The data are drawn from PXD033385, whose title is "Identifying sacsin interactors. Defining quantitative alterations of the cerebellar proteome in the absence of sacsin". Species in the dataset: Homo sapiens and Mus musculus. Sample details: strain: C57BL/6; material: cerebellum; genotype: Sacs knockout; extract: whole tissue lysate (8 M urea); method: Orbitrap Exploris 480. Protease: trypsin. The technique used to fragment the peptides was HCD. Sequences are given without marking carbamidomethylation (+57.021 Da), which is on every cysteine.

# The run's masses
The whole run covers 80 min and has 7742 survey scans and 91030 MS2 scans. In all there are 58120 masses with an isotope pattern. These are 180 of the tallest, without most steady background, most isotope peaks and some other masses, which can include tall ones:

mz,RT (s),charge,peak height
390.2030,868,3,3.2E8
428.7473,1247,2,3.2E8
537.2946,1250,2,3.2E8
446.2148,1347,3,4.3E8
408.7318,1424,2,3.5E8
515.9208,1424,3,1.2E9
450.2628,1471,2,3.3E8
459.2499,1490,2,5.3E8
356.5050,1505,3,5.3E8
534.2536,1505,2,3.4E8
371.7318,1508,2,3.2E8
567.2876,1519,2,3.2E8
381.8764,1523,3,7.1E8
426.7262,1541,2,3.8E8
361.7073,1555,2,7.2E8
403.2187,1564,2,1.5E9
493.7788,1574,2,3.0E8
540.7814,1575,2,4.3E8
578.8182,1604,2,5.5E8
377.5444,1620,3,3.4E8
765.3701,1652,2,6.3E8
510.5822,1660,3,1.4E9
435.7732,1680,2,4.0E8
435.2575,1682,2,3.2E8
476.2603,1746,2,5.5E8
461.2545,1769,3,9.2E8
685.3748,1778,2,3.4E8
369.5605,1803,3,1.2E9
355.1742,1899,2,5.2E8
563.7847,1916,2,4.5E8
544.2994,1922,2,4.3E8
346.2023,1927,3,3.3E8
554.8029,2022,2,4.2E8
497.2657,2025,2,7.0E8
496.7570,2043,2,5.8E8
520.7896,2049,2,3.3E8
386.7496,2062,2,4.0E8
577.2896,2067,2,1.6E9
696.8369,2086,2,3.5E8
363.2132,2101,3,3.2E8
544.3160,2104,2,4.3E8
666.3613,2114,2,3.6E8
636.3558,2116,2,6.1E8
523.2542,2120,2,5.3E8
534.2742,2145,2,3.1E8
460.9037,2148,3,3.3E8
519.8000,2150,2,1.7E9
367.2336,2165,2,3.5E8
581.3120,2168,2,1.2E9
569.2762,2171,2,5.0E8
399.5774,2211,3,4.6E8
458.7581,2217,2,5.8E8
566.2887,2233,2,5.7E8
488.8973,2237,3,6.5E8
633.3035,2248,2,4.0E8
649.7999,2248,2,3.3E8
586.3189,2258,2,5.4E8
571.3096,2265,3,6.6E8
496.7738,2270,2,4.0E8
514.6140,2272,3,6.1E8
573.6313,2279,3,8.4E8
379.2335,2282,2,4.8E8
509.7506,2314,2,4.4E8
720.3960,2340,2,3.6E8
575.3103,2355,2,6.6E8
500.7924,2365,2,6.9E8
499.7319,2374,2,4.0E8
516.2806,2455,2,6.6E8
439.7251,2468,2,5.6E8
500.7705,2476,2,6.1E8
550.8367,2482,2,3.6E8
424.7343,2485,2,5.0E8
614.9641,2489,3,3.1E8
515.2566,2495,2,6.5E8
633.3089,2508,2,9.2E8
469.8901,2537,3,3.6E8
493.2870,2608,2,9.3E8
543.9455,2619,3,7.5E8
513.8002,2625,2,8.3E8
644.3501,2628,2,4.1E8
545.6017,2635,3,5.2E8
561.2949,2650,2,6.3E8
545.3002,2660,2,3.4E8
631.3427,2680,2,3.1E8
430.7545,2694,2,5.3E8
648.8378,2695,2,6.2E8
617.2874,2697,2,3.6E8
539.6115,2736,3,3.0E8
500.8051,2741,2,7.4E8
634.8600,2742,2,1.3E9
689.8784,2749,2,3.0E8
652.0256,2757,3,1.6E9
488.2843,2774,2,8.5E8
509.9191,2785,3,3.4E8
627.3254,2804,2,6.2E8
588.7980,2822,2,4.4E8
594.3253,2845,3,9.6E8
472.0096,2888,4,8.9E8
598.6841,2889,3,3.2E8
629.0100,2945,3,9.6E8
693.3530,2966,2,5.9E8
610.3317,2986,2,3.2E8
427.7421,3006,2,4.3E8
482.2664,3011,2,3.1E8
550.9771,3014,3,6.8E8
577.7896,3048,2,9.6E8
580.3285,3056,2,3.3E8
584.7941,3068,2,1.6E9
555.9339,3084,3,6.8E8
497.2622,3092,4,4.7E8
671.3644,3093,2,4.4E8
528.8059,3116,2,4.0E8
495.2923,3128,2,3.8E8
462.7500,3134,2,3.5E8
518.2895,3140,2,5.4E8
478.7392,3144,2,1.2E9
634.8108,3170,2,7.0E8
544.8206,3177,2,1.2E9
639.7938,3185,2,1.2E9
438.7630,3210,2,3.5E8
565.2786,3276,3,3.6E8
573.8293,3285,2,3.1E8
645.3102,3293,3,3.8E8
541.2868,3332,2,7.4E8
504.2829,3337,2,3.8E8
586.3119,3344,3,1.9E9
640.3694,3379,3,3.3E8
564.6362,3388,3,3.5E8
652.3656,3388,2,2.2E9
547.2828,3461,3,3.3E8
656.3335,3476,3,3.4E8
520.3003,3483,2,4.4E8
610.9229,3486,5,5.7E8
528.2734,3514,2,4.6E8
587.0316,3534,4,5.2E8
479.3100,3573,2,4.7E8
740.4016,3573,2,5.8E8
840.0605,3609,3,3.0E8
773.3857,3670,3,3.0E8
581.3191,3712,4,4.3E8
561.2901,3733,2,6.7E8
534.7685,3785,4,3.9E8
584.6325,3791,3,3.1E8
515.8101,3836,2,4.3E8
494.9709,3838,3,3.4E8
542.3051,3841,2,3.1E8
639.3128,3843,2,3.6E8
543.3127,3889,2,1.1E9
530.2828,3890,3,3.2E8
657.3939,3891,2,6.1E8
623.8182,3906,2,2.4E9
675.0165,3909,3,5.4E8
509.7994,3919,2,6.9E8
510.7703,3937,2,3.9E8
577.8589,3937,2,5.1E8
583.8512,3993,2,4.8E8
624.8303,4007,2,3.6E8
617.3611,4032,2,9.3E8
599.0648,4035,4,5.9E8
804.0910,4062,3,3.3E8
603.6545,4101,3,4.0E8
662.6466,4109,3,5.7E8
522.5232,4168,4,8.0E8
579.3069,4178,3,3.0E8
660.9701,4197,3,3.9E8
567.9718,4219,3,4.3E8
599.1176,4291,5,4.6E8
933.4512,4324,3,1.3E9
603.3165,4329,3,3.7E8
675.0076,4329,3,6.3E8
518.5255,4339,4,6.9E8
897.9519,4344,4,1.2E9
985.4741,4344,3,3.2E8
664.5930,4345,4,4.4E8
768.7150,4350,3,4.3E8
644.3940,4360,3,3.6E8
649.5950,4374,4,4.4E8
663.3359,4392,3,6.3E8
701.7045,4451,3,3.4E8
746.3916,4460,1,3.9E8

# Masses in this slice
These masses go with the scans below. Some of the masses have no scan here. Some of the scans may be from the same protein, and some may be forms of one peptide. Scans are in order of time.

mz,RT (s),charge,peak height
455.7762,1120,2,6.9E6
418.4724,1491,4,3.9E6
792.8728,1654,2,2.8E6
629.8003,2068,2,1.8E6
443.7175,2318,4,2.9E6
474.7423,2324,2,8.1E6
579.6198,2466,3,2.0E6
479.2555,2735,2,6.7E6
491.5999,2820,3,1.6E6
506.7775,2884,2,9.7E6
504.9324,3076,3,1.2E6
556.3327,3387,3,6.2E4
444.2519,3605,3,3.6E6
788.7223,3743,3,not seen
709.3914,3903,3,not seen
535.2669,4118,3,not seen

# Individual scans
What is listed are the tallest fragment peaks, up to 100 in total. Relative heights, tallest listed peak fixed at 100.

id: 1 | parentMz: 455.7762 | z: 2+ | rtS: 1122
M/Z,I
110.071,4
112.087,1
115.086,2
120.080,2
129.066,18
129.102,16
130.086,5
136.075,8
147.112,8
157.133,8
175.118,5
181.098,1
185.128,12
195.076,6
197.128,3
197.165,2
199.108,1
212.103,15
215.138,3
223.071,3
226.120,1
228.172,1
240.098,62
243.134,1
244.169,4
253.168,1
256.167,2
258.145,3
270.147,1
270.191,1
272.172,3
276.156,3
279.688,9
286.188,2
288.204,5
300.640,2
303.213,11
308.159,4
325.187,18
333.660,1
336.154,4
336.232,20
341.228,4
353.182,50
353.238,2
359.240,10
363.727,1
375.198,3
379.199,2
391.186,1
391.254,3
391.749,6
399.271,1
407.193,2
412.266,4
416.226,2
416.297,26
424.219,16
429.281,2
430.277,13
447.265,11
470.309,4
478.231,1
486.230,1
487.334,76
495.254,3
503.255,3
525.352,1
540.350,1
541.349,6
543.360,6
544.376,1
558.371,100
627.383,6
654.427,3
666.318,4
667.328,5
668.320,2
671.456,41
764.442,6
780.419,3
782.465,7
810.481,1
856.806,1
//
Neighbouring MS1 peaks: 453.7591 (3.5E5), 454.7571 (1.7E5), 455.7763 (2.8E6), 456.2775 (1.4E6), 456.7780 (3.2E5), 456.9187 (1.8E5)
Identified fragments: 147.11 is y1+, 303.21 is y2+, 416.30 is y3+, 487.33 is y4+, 244.17 is y4++, 558.37 is y5+, 279.69 is y5++, 671.46 is y6+, 336.23 is y6++, 240.10 is b2+, 353.18 is b3+, 424.22 is b4+, 495.25 is b5+, 764.44 is b7+, 129.10 is y1-H2O+, 130.09 is y1-NH3+, 286.19 is y2-NH3+, 399.27 is y3-NH3+, 470.31 is y4-NH3+, 541.35 is y5-NH3+, 654.43 is y6-NH3+, 391.75 is y7-NH3++, 223.07 is b2-NH3+, 336.15 is b3-NH3+, 407.19 is b4-NH3+, 478.23 is b5-NH3+, 212.10 is a2+, 325.19 is a3+, 447.27 is parent-NH3++, 157.13 is int. IA-CO, 185.13 is int. IA, 256.17 is int. IAA, 270.19 is int. LR, 341.23 is int. ALR, 412.27 is int. AALR, 112.09 is imm R-NH3
What it could be: {"(-17.03)-QQIAALRK": "75%"}

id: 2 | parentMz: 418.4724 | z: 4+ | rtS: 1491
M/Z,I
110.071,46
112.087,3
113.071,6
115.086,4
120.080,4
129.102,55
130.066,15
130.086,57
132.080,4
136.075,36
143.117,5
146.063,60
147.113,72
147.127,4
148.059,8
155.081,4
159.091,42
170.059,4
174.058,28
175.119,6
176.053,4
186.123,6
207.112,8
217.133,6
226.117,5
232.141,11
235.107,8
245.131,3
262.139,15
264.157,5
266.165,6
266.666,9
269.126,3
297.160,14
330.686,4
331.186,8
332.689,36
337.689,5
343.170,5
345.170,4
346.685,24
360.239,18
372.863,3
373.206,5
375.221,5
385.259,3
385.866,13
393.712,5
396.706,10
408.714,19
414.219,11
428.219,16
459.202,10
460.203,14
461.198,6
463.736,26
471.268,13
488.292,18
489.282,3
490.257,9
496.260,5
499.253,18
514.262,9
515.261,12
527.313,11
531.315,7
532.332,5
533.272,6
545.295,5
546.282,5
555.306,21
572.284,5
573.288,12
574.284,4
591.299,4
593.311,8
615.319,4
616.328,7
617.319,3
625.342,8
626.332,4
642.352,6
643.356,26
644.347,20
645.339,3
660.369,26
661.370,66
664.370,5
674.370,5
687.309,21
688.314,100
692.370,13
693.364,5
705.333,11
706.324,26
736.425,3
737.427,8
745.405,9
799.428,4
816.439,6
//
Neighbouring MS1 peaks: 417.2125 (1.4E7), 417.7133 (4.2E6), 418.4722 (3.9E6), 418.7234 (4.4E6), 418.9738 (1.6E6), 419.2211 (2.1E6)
Identified fragments: 147.11 is y1+, 360.24 is y3+, 488.29 is y4+, 674.37 is y5+, 337.69 is y5++, 745.41 is y6+, 373.21 is y6++, 816.44 is y7+, 490.26 is y8++, 372.86 is y9+++, 345.17 is b3+, 555.31 is b5+, 692.37 is b6+, 346.69 is b6++, 428.22 is b7++, 463.74 is b8++, 499.25 is b9++, 129.10 is y1-H2O+, 130.09 is y1-NH3+, 471.27 is y4-NH3+, 799.43 is y7-NH3+, 527.31 is a5+, 664.37 is a6+, 414.22 is parent-NH3++++, 110.07 is imm H, 112.09 is imm R-NH3, 136.08 is imm Y, 159.09 is imm W
What it could be: {"GMRPLHYAAWQGRK": "99%"}

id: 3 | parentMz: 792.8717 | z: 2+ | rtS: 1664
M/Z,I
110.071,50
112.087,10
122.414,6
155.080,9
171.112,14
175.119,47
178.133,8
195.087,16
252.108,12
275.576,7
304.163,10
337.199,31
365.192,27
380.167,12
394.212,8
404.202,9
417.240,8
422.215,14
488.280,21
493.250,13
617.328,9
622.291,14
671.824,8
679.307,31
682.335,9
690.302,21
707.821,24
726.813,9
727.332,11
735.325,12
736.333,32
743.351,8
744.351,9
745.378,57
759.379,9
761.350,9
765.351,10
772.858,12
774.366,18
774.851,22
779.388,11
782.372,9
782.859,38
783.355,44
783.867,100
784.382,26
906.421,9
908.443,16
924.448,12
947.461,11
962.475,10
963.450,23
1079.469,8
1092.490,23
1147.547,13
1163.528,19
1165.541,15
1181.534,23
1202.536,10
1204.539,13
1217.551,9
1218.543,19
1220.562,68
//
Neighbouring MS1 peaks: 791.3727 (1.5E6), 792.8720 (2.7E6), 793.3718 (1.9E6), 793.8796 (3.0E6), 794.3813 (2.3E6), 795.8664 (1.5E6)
Identified fragments: 175.12 is y1+, 304.16 is y2+, 622.29 is y5+, 679.31 is y6+, 736.33 is y7+, 671.82 is y12++, 906.42 is b8+, 963.45 is b9+, 727.33 is y13-H2O++, 783.87 is parent-H2O++, 112.09 is imm R-NH3
What it could be: {"LEERTGYGGGFNER": "90%"}

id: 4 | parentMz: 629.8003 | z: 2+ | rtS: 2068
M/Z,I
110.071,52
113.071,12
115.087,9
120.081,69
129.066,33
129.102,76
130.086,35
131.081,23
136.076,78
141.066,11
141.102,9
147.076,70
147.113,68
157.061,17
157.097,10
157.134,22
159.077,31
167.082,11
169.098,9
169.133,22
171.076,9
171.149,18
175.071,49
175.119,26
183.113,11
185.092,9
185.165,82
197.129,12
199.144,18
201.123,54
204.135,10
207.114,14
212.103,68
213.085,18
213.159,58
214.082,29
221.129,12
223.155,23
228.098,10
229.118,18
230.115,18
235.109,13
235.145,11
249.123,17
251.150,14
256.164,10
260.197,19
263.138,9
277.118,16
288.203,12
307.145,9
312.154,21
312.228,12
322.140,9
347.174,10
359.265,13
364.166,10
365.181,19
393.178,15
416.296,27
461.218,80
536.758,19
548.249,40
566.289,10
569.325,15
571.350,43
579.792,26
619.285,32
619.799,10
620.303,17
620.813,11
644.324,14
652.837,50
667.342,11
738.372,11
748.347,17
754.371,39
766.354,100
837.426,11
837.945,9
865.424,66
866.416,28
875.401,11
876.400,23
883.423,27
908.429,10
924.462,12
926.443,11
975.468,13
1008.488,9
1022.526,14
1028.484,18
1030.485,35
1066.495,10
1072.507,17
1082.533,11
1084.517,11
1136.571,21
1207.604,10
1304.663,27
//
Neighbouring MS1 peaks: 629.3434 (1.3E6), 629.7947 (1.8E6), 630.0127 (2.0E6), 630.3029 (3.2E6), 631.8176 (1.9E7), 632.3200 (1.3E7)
Identified fragments: 147.11 is y1+, 204.14 is y2+, 566.29 is y5+, 667.34 is y6+, 754.37 is y7+, 883.42 is y8+, 1030.49 is y9+, 229.12 is b2+, 129.10 is y1-H2O+, 130.09 is y1-NH3+, 201.12 is a2+, 120.08 is imm F
What it could be: {"EVFESTSFQGK": "95%"}

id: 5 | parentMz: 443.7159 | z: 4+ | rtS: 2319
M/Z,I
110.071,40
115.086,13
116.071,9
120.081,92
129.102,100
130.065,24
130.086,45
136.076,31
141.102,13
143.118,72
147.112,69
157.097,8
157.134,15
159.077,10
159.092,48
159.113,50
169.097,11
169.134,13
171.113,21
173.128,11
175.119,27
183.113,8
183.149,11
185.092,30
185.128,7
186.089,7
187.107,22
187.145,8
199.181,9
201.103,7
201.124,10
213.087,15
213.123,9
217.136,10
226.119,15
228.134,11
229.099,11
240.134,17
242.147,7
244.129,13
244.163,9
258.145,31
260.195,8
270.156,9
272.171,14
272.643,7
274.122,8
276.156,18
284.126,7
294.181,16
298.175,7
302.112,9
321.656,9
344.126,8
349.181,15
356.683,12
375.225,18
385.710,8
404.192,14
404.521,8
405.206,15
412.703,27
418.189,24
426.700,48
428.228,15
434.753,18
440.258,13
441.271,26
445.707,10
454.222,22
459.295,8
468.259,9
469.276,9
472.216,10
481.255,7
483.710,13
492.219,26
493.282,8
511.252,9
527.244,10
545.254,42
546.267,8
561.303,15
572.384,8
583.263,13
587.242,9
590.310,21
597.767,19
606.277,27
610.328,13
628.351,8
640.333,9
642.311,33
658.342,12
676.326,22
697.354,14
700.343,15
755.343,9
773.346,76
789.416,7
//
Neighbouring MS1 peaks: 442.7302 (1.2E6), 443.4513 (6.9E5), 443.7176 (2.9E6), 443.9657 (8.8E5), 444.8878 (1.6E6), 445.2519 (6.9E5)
Identified fragments: 147.11 is y1+, 276.16 is y2+, 375.23 is y3+, 561.30 is y4+, 676.33 is y5+, 789.42 is y6+, 426.70 is b6++, 492.22 is b7++, 606.28 is b9++, 404.52 is b9+++, 129.10 is y1-H2O+, 130.09 is y1-NH3+, 258.15 is y2-H2O+, 272.64 is y4-NH3++, 418.19 is b6-NH3++, 483.71 is b7-NH3++, 597.77 is b9-NH3++, 110.07 is imm H, 159.09 is imm W
What it could be: {"(+43.01)-RKEEEHMIDWVEK": "60%"}

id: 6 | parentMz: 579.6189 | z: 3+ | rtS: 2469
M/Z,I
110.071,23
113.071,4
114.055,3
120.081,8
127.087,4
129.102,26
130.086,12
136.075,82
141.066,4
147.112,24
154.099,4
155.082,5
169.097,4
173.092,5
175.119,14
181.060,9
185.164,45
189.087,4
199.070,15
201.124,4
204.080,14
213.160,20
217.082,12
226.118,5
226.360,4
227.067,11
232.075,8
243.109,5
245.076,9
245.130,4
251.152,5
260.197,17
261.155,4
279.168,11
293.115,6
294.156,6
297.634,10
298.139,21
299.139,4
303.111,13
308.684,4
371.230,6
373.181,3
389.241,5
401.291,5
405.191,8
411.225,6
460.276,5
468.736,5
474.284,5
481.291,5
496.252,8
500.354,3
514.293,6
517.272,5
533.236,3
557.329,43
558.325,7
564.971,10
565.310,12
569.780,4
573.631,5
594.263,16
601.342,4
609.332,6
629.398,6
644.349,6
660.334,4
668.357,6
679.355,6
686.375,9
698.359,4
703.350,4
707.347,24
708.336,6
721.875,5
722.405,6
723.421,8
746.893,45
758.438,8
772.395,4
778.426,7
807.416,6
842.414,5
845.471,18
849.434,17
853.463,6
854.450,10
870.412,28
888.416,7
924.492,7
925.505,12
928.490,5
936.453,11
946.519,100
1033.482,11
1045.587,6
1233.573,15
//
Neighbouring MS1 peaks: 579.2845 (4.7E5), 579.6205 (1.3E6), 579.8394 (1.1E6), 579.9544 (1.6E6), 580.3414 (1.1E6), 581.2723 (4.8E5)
Identified fragments: 147.11 is y1+, 260.20 is y2+, 389.24 is y3+, 460.28 is y4+, 557.33 is y5+, 279.17 is y5++, 686.38 is y6+, 849.43 is y7+, 746.89 is y12++, 245.08 is b2+, 888.42 is b7+, 129.10 is y1-H2O+, 130.09 is y1-NH3+, 371.23 is y3-H2O+, 668.36 is y6-H2O+, 227.07 is b2-H2O+, 594.26 is b5-H2O+, 297.63 is b5-H2O++, 707.35 is b6-H2O+, 708.34 is b6-NH3+, 870.41 is b7-H2O+, 217.08 is a2+, 298.14 is int. EPA, 411.23 is int. PAEL, 481.29 is int. PNRL, 644.35 is int. PNRLY, 807.42 is int. PNRLYY, 136.08 is imm Y
What it could be: {"EDPNRLYYEPAELK": "99%"}
Apparently also in the isolation window: IVTSEEVIIR, charge 2, m/z 579.84; its peaks: 175.12 is y1+, 213.16 is b2+, 500.35 is y4+, 629.40 is y5+, 758.44 is y6+, 845.47 is y7+, 946.52 is y8+, 1045.59 is y9+

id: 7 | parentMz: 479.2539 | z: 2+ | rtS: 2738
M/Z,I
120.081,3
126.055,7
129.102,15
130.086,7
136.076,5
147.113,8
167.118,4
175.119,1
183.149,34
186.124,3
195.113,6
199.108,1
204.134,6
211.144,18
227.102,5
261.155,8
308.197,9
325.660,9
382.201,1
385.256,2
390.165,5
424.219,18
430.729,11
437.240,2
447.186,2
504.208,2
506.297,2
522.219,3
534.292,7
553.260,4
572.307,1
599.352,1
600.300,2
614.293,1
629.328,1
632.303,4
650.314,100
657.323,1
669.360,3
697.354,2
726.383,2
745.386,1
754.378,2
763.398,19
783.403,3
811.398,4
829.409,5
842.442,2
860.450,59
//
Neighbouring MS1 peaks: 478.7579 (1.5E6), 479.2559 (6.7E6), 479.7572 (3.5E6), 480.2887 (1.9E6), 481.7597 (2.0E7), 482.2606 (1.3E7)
Identified fragments: 147.11 is y1+, 204.13 is y2+, 261.16 is y3+, 424.22 is y4+, 553.26 is y5+, 650.31 is y6+, 325.66 is y6++, 763.40 is y7+, 382.20 is y7++, 860.45 is y8+, 430.73 is y8++, 195.11 is b2+, 308.20 is b3+, 534.29 is b5+, 697.35 is b6+, 754.38 is b7+, 811.40 is b8+, 129.10 is y1-H2O+, 130.09 is y1-NH3+, 186.12 is y2-H2O+, 632.30 is y6-H2O+, 745.39 is y7-H2O+, 842.44 is y8-H2O+, 167.12 is a2+, 506.30 is a5+, 669.36 is a6+, 726.38 is a7+, 783.40 is a8+, 183.15 is int. PL-CO, 199.11 is int. PE-CO, 211.14 is int. PL, 227.10 is int. PE, 390.17 is int. PEY, 437.24 is int. PLPE, 447.19 is int. PEYG, 504.21 is int. PEYGG, 600.30 is int. PLPEY, 657.32 is int. PLPEYG, 136.08 is imm Y
What it could be: {"PPLPEYGGK": "99%"}

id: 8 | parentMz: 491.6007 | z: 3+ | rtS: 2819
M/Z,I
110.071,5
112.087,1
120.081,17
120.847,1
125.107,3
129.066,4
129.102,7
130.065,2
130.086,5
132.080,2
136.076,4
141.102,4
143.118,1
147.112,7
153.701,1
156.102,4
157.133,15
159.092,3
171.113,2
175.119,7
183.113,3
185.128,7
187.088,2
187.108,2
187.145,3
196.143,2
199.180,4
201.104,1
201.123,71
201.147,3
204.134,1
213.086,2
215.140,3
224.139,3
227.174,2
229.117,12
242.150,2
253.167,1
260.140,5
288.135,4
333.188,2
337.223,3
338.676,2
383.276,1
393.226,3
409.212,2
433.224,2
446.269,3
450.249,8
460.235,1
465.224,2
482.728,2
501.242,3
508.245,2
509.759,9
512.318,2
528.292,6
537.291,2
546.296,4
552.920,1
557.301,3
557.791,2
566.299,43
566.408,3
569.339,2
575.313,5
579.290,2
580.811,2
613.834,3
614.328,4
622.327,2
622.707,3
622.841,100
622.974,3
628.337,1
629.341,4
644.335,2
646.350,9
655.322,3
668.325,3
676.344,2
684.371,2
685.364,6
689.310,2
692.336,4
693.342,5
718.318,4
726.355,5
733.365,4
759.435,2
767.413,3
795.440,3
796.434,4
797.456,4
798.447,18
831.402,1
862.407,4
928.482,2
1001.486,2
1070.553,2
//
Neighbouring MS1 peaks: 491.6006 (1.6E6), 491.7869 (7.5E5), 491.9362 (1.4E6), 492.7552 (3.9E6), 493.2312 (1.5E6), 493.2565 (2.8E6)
Identified fragments: 175.12 is y1+, 393.23 is y3+, 450.25 is y4+, 579.29 is y5+, 676.34 is y6+, 338.68 is y6++, 733.37 is y7+, 862.41 is y8+, 509.76 is y9++, 566.30 is y10++, 622.84 is y11++, 229.12 is b2+, 797.46 is b7+, 614.33 is b11++, 433.22 is y4-NH3+, 1001.49 is y9-NH3+, 501.24 is y9-NH3++, 557.30 is y10-H2O++, 557.79 is y10-NH3++, 613.83 is y11-H2O++, 201.12 is a2+, 199.18 is int. IL-CO, 227.17 is int. IL, 383.28 is int. LLR, 512.32 is int. LLRE, 112.09 is imm R-NH3, 120.08 is imm F
What it could be: {"DILLREGPEGFAR": "99%"}

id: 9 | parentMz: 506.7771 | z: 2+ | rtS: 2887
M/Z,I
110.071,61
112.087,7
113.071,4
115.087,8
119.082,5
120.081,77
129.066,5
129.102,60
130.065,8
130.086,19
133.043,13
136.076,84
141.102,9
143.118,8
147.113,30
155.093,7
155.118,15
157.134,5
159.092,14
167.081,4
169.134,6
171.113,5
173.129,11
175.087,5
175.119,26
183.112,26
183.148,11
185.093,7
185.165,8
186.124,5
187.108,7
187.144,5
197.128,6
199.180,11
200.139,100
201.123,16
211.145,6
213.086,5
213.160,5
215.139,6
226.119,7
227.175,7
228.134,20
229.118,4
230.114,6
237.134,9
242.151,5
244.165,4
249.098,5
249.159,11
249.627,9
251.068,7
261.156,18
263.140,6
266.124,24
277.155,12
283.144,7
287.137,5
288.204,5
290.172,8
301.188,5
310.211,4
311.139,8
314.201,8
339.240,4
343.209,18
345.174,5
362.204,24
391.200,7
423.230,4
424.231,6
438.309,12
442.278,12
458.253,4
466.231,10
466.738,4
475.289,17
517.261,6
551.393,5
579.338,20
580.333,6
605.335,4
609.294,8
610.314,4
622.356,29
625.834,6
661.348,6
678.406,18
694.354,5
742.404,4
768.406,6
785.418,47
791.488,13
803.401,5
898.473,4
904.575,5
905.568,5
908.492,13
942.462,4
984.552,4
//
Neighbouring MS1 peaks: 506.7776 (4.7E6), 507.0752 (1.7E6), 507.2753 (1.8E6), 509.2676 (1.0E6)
Identified fragments: 147.11 is y1+, 261.16 is y2+, 362.20 is y3+, 475.29 is y4+, 622.36 is y5+, 785.42 is y6+, 228.13 is b2+, 391.20 is b3+, 129.10 is y1-H2O+, 130.09 is y1-NH3+, 345.17 is y3-NH3+, 605.34 is y5-NH3+, 200.14 is a2+, 120.08 is imm F, 136.08 is imm Y
What it could be: {"NLYFLTNK": "99%"}

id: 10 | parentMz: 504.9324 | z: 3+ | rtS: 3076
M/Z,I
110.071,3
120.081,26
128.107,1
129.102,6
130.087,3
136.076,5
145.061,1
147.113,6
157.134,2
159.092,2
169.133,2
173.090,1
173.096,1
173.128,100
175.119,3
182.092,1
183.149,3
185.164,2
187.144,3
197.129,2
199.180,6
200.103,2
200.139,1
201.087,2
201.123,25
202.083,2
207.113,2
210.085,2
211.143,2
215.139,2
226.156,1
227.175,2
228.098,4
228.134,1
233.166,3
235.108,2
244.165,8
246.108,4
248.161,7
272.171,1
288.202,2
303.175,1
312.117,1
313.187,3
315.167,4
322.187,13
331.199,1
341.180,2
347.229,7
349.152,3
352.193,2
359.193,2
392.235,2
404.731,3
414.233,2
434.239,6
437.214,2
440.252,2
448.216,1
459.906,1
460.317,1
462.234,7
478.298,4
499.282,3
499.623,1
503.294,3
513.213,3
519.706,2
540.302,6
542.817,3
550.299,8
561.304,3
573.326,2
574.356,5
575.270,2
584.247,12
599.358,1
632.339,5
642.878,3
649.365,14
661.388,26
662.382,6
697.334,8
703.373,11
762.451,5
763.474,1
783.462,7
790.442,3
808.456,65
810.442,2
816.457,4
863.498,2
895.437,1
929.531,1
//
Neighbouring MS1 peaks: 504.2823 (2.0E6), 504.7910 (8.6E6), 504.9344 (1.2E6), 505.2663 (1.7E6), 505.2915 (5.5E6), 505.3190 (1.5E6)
Identified fragments: none
What it could be: no confident match

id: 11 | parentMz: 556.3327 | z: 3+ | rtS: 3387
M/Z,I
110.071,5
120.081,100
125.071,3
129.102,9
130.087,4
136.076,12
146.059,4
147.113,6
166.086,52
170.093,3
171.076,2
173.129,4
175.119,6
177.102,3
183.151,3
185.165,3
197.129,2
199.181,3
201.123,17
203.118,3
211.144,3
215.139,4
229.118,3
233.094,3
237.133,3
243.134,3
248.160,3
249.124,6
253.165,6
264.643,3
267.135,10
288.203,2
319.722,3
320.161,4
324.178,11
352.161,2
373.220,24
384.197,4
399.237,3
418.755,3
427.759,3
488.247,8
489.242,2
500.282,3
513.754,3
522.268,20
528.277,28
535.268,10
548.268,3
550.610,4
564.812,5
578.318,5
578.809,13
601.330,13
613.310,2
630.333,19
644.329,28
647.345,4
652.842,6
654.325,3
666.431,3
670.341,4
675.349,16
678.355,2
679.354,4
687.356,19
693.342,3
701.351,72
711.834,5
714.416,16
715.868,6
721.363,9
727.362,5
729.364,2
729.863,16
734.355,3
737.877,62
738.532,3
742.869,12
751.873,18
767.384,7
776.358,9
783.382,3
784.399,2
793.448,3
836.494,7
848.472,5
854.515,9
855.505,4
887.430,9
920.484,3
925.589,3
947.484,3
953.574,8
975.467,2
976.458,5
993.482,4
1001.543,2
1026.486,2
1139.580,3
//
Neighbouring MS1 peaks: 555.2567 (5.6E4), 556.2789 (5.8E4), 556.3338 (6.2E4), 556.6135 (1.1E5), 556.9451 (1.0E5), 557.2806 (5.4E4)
Identified fragments: 175.12 is y1+, 373.22 is y3+, 488.25 is y4+, 601.33 is y5+, 714.42 is y6+, 201.12 is b2+, 666.43 is b6+, 854.52 is b8+, 427.76 is b8++, 953.57 is b9+, 836.49 is b8-H2O+, 418.76 is b8-H2O++, 173.13 is a2+, 925.59 is a9+
What it could be: {"LSRVPLSTVLLDPTR": "90%"}

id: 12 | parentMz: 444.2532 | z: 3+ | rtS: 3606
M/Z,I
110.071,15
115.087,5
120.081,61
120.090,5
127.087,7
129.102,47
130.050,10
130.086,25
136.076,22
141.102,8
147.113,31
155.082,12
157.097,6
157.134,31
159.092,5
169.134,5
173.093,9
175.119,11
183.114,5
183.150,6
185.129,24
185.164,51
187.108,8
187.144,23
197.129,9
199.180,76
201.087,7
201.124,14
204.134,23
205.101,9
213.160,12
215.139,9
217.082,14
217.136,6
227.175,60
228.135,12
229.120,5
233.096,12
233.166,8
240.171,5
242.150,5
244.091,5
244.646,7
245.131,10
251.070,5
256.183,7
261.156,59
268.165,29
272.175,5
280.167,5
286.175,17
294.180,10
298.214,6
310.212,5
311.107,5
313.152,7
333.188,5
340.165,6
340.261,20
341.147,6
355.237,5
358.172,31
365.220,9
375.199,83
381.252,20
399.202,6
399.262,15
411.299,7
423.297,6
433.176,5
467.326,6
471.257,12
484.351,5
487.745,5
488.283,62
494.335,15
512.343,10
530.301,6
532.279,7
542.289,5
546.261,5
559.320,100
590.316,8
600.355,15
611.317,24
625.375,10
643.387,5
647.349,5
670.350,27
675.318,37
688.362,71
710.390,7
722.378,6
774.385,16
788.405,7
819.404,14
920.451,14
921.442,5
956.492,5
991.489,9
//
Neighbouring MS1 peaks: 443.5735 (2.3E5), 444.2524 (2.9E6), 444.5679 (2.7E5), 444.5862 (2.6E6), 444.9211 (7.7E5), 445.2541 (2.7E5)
Identified fragments: 147.11 is y1+, 204.13 is y2+, 261.16 is y3+, 375.20 is y4+, 488.28 is y5+, 244.65 is y5++, 559.32 is y6+, 280.17 is y6++, 688.36 is y7+, 819.40 is y8+, 920.45 is y9+, 991.49 is y10+, 227.18 is b2+, 340.26 is b3+, 411.30 is b4+, 512.34 is b5+, 643.39 is b6+, 129.10 is y1-H2O+, 130.09 is y1-NH3+, 187.11 is y2-NH3+, 358.17 is y4-NH3+, 471.26 is y5-NH3+, 542.29 is y6-NH3+, 670.35 is y7-H2O+, 494.34 is b5-H2O+, 625.38 is b6-H2O+, 199.18 is a2+, 484.35 is a5+, 155.08 is int. AT-H2O, 157.13 is int. LA-CO, 173.09 is int. AT, 185.13 is int. LA, 201.09 is int. EA, 205.10 is int. TM-CO, 228.14 is int. LN, 233.10 is int. TM, 268.17 is int. LAT-H2O, 286.18 is int. LAT, 298.21 is int. LLA, 399.26 is int. LLAT, 433.18 is int. ATME
What it could be: {"LLLATMEALNGGK": "99%"}

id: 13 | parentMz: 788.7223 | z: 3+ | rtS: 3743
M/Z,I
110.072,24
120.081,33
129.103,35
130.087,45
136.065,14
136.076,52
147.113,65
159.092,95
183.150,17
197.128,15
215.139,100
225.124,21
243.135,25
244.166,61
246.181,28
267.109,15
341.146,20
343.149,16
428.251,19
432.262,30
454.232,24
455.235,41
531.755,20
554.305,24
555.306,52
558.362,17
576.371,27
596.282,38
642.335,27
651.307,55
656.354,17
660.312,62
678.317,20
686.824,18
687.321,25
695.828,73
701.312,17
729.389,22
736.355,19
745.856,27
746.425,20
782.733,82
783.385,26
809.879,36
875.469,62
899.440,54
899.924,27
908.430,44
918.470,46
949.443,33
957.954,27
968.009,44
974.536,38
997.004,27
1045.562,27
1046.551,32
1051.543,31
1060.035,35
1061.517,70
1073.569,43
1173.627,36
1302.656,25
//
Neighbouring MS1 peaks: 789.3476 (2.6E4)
Identified fragments: 147.11 is y1+, 246.18 is y2+, 432.26 is y3+, 746.43 is y6+, 875.47 is y7+, 974.54 is y8+, 1045.56 is y9+, 1173.63 is y10+, 1302.66 is y11+, 997.00 is y16++, 1061.52 is y17++, 243.14 is b2+, 899.44 is b7+, 531.76 is b8++, 596.28 is b9++, 660.31 is b10++, 695.83 is b11++, 809.88 is b13++, 129.10 is y1-H2O+, 130.09 is y1-NH3+, 729.39 is y6-NH3+, 225.12 is b2-H2O+, 651.31 is b10-H2O++, 686.82 is b11-H2O++, 687.32 is b11-NH3++, 736.36 is b12-H2O++, 908.43 is b15-H2O++, 957.95 is b16-H2O++, 215.14 is a2+, 782.73 is parent-H2O+++, 110.07 is imm H, 120.08 is imm F, 136.08 is imm Y, 159.09 is imm W
What it could be: {"ELESFRHYEQAVEQSVWVK": "99%"}

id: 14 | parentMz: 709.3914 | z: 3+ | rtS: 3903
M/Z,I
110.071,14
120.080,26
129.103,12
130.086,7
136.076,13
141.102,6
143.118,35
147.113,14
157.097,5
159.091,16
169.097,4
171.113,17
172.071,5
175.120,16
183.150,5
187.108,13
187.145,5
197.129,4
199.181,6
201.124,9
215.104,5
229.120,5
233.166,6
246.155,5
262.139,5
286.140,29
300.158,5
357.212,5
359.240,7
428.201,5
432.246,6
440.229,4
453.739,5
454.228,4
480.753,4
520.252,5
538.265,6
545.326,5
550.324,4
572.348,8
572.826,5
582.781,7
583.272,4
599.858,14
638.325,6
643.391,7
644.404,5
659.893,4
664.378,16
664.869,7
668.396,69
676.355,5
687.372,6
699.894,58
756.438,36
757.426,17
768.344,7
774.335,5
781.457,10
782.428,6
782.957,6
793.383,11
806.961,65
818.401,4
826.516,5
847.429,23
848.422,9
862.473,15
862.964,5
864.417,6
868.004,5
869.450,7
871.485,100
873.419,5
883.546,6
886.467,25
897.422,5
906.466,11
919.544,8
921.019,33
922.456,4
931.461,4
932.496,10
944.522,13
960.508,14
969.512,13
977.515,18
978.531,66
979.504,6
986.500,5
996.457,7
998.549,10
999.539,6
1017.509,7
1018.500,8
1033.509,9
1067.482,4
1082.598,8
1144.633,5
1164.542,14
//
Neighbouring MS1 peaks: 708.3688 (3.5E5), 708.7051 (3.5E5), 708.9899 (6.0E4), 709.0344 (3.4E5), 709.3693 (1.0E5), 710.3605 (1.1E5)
Identified fragments: 175.12 is y1+, 246.16 is y2+, 550.32 is y9++, 599.86 is y10++, 664.38 is y11++, 699.89 is y12++, 756.44 is y13++, 806.96 is y14++, 871.49 is y15++, 921.02 is y16++, 978.53 is y17++, 171.11 is b2+, 286.14 is b3+, 919.54 is y8-NH3+, 1082.60 is y9-NH3+, 862.47 is y15-H2O++, 862.96 is y15-NH3++, 932.50 is b17-NH3++, 143.12 is a2+, 141.10 is int. PA-CO, 169.10 is int. PA, 187.11 is int. DV-CO, 201.12 is int. ID-CO, 215.10 is int. DV, 229.12 is int. ID, 300.16 is int. AEV, 136.08 is imm Y
What it could be: {"GIDVETIAEVYPIRVQPAR": "99%"}
Apparently also in the isolation window: CRLFVGNLPADITEDEFK, charge 3, m/z 708.69; its peaks: 147.11 is y1+, 676.36 is b5+, 768.34 is y6+, 847.43 is b7+, 960.51 is b8+, 996.46 is y8+, 1164.54 is y10+

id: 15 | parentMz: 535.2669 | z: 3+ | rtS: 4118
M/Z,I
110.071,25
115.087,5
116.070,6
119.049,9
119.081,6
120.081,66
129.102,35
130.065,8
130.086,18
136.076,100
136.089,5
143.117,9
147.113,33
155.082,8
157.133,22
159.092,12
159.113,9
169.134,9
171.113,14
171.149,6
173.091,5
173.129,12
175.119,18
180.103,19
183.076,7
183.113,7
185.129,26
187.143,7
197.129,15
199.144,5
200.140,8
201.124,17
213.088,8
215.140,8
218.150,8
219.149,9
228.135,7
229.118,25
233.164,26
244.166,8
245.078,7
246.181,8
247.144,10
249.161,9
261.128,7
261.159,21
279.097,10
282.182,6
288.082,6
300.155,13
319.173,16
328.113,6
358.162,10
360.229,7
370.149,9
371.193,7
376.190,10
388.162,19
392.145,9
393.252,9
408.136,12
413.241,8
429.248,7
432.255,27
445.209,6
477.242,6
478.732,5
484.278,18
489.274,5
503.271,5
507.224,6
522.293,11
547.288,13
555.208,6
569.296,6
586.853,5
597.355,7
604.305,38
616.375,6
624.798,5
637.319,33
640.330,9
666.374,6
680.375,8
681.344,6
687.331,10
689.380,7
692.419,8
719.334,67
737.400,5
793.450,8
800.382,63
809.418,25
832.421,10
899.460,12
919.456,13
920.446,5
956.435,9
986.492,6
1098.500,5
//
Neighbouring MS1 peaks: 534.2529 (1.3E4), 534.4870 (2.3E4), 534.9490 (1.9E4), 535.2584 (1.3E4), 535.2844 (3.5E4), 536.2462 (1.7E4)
Identified fragments: 147.11 is y1+, 246.18 is y2+, 393.25 is y3+, 197.13 is y3++, 522.29 is y4+, 637.32 is y5+, 800.38 is y6+, 899.46 is y7+, 986.49 is y8+, 261.16 is b2+, 360.23 is b3+, 489.27 is b4+, 129.10 is y1-H2O+, 130.09 is y1-NH3+, 1098.50 is y9-NH3+, 687.33 is b6-H2O+, 233.16 is a2+, 358.16 is int. VEE, 376.19 is int. FVE, 392.15 is int. DEF, 555.21 is int. YDEF, 120.08 is imm F, 136.08 is imm Y
What it could be: {"IFVEESVYDEFVK": "99%"}
Apparently also in the isolation window: LAVEALSSLDGDLSGR, charge 3, m/z 534.95; its peaks: 175.12 is y1+, 185.13 is b2+, 319.17 is y3+, 413.24 is b4+, 432.26 is y4+, 484.28 is b5+, 547.29 is y5+, 604.31 is y6+, 719.33 is y7+, 832.42 is y8+, 919.46 is y9+

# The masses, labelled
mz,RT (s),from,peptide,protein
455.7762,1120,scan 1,(-17.03)-QQIAALRK (uncertain),-
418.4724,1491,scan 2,GMRPLHYAAWQGRK,Caskin1
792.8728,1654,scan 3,LEERTGYGGGFNER,Zranb2
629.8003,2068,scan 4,EVFESTSFQGK,Fbxo41
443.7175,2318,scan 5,(+43.01)-RKEEEHMIDWVEK (uncertain),"Atp5pb, if the peptide is right"
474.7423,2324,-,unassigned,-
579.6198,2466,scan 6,EDPNRLYYEPAELK,Phka1
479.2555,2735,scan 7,PPLPEYGGK,Atp5pb
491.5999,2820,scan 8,DILLREGPEGFAR,Pc
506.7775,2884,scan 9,NLYFLTNK,Efr3a
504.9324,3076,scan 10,unassigned,-
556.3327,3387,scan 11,LSRVPLSTVLLDPTR,Nisch
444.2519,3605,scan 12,LLLATMEALNGGK,Aldh1a1
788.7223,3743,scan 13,ELESFRHYEQAVEQSVWVK,Tecpr1
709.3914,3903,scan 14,GIDVETIAEVYPIRVQPAR,Phka1
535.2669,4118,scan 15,IFVEESVYDEFVK,Aldh1a1

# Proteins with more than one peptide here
- Scans 6 and 14: 2 peptides of Phosphorylase b kinase regulatory subunit alpha, skeletal muscle isoform (Phka1, P18826). These scans cover residues 306-319 and 459-477 of its 1241 residues.
- Scans 12 and 15: 2 peptides of Aldehyde dehydrogenase 1A1 (Aldh1a1, P24549). These scans cover residues 101-113 and 309-321 of its 501 residues.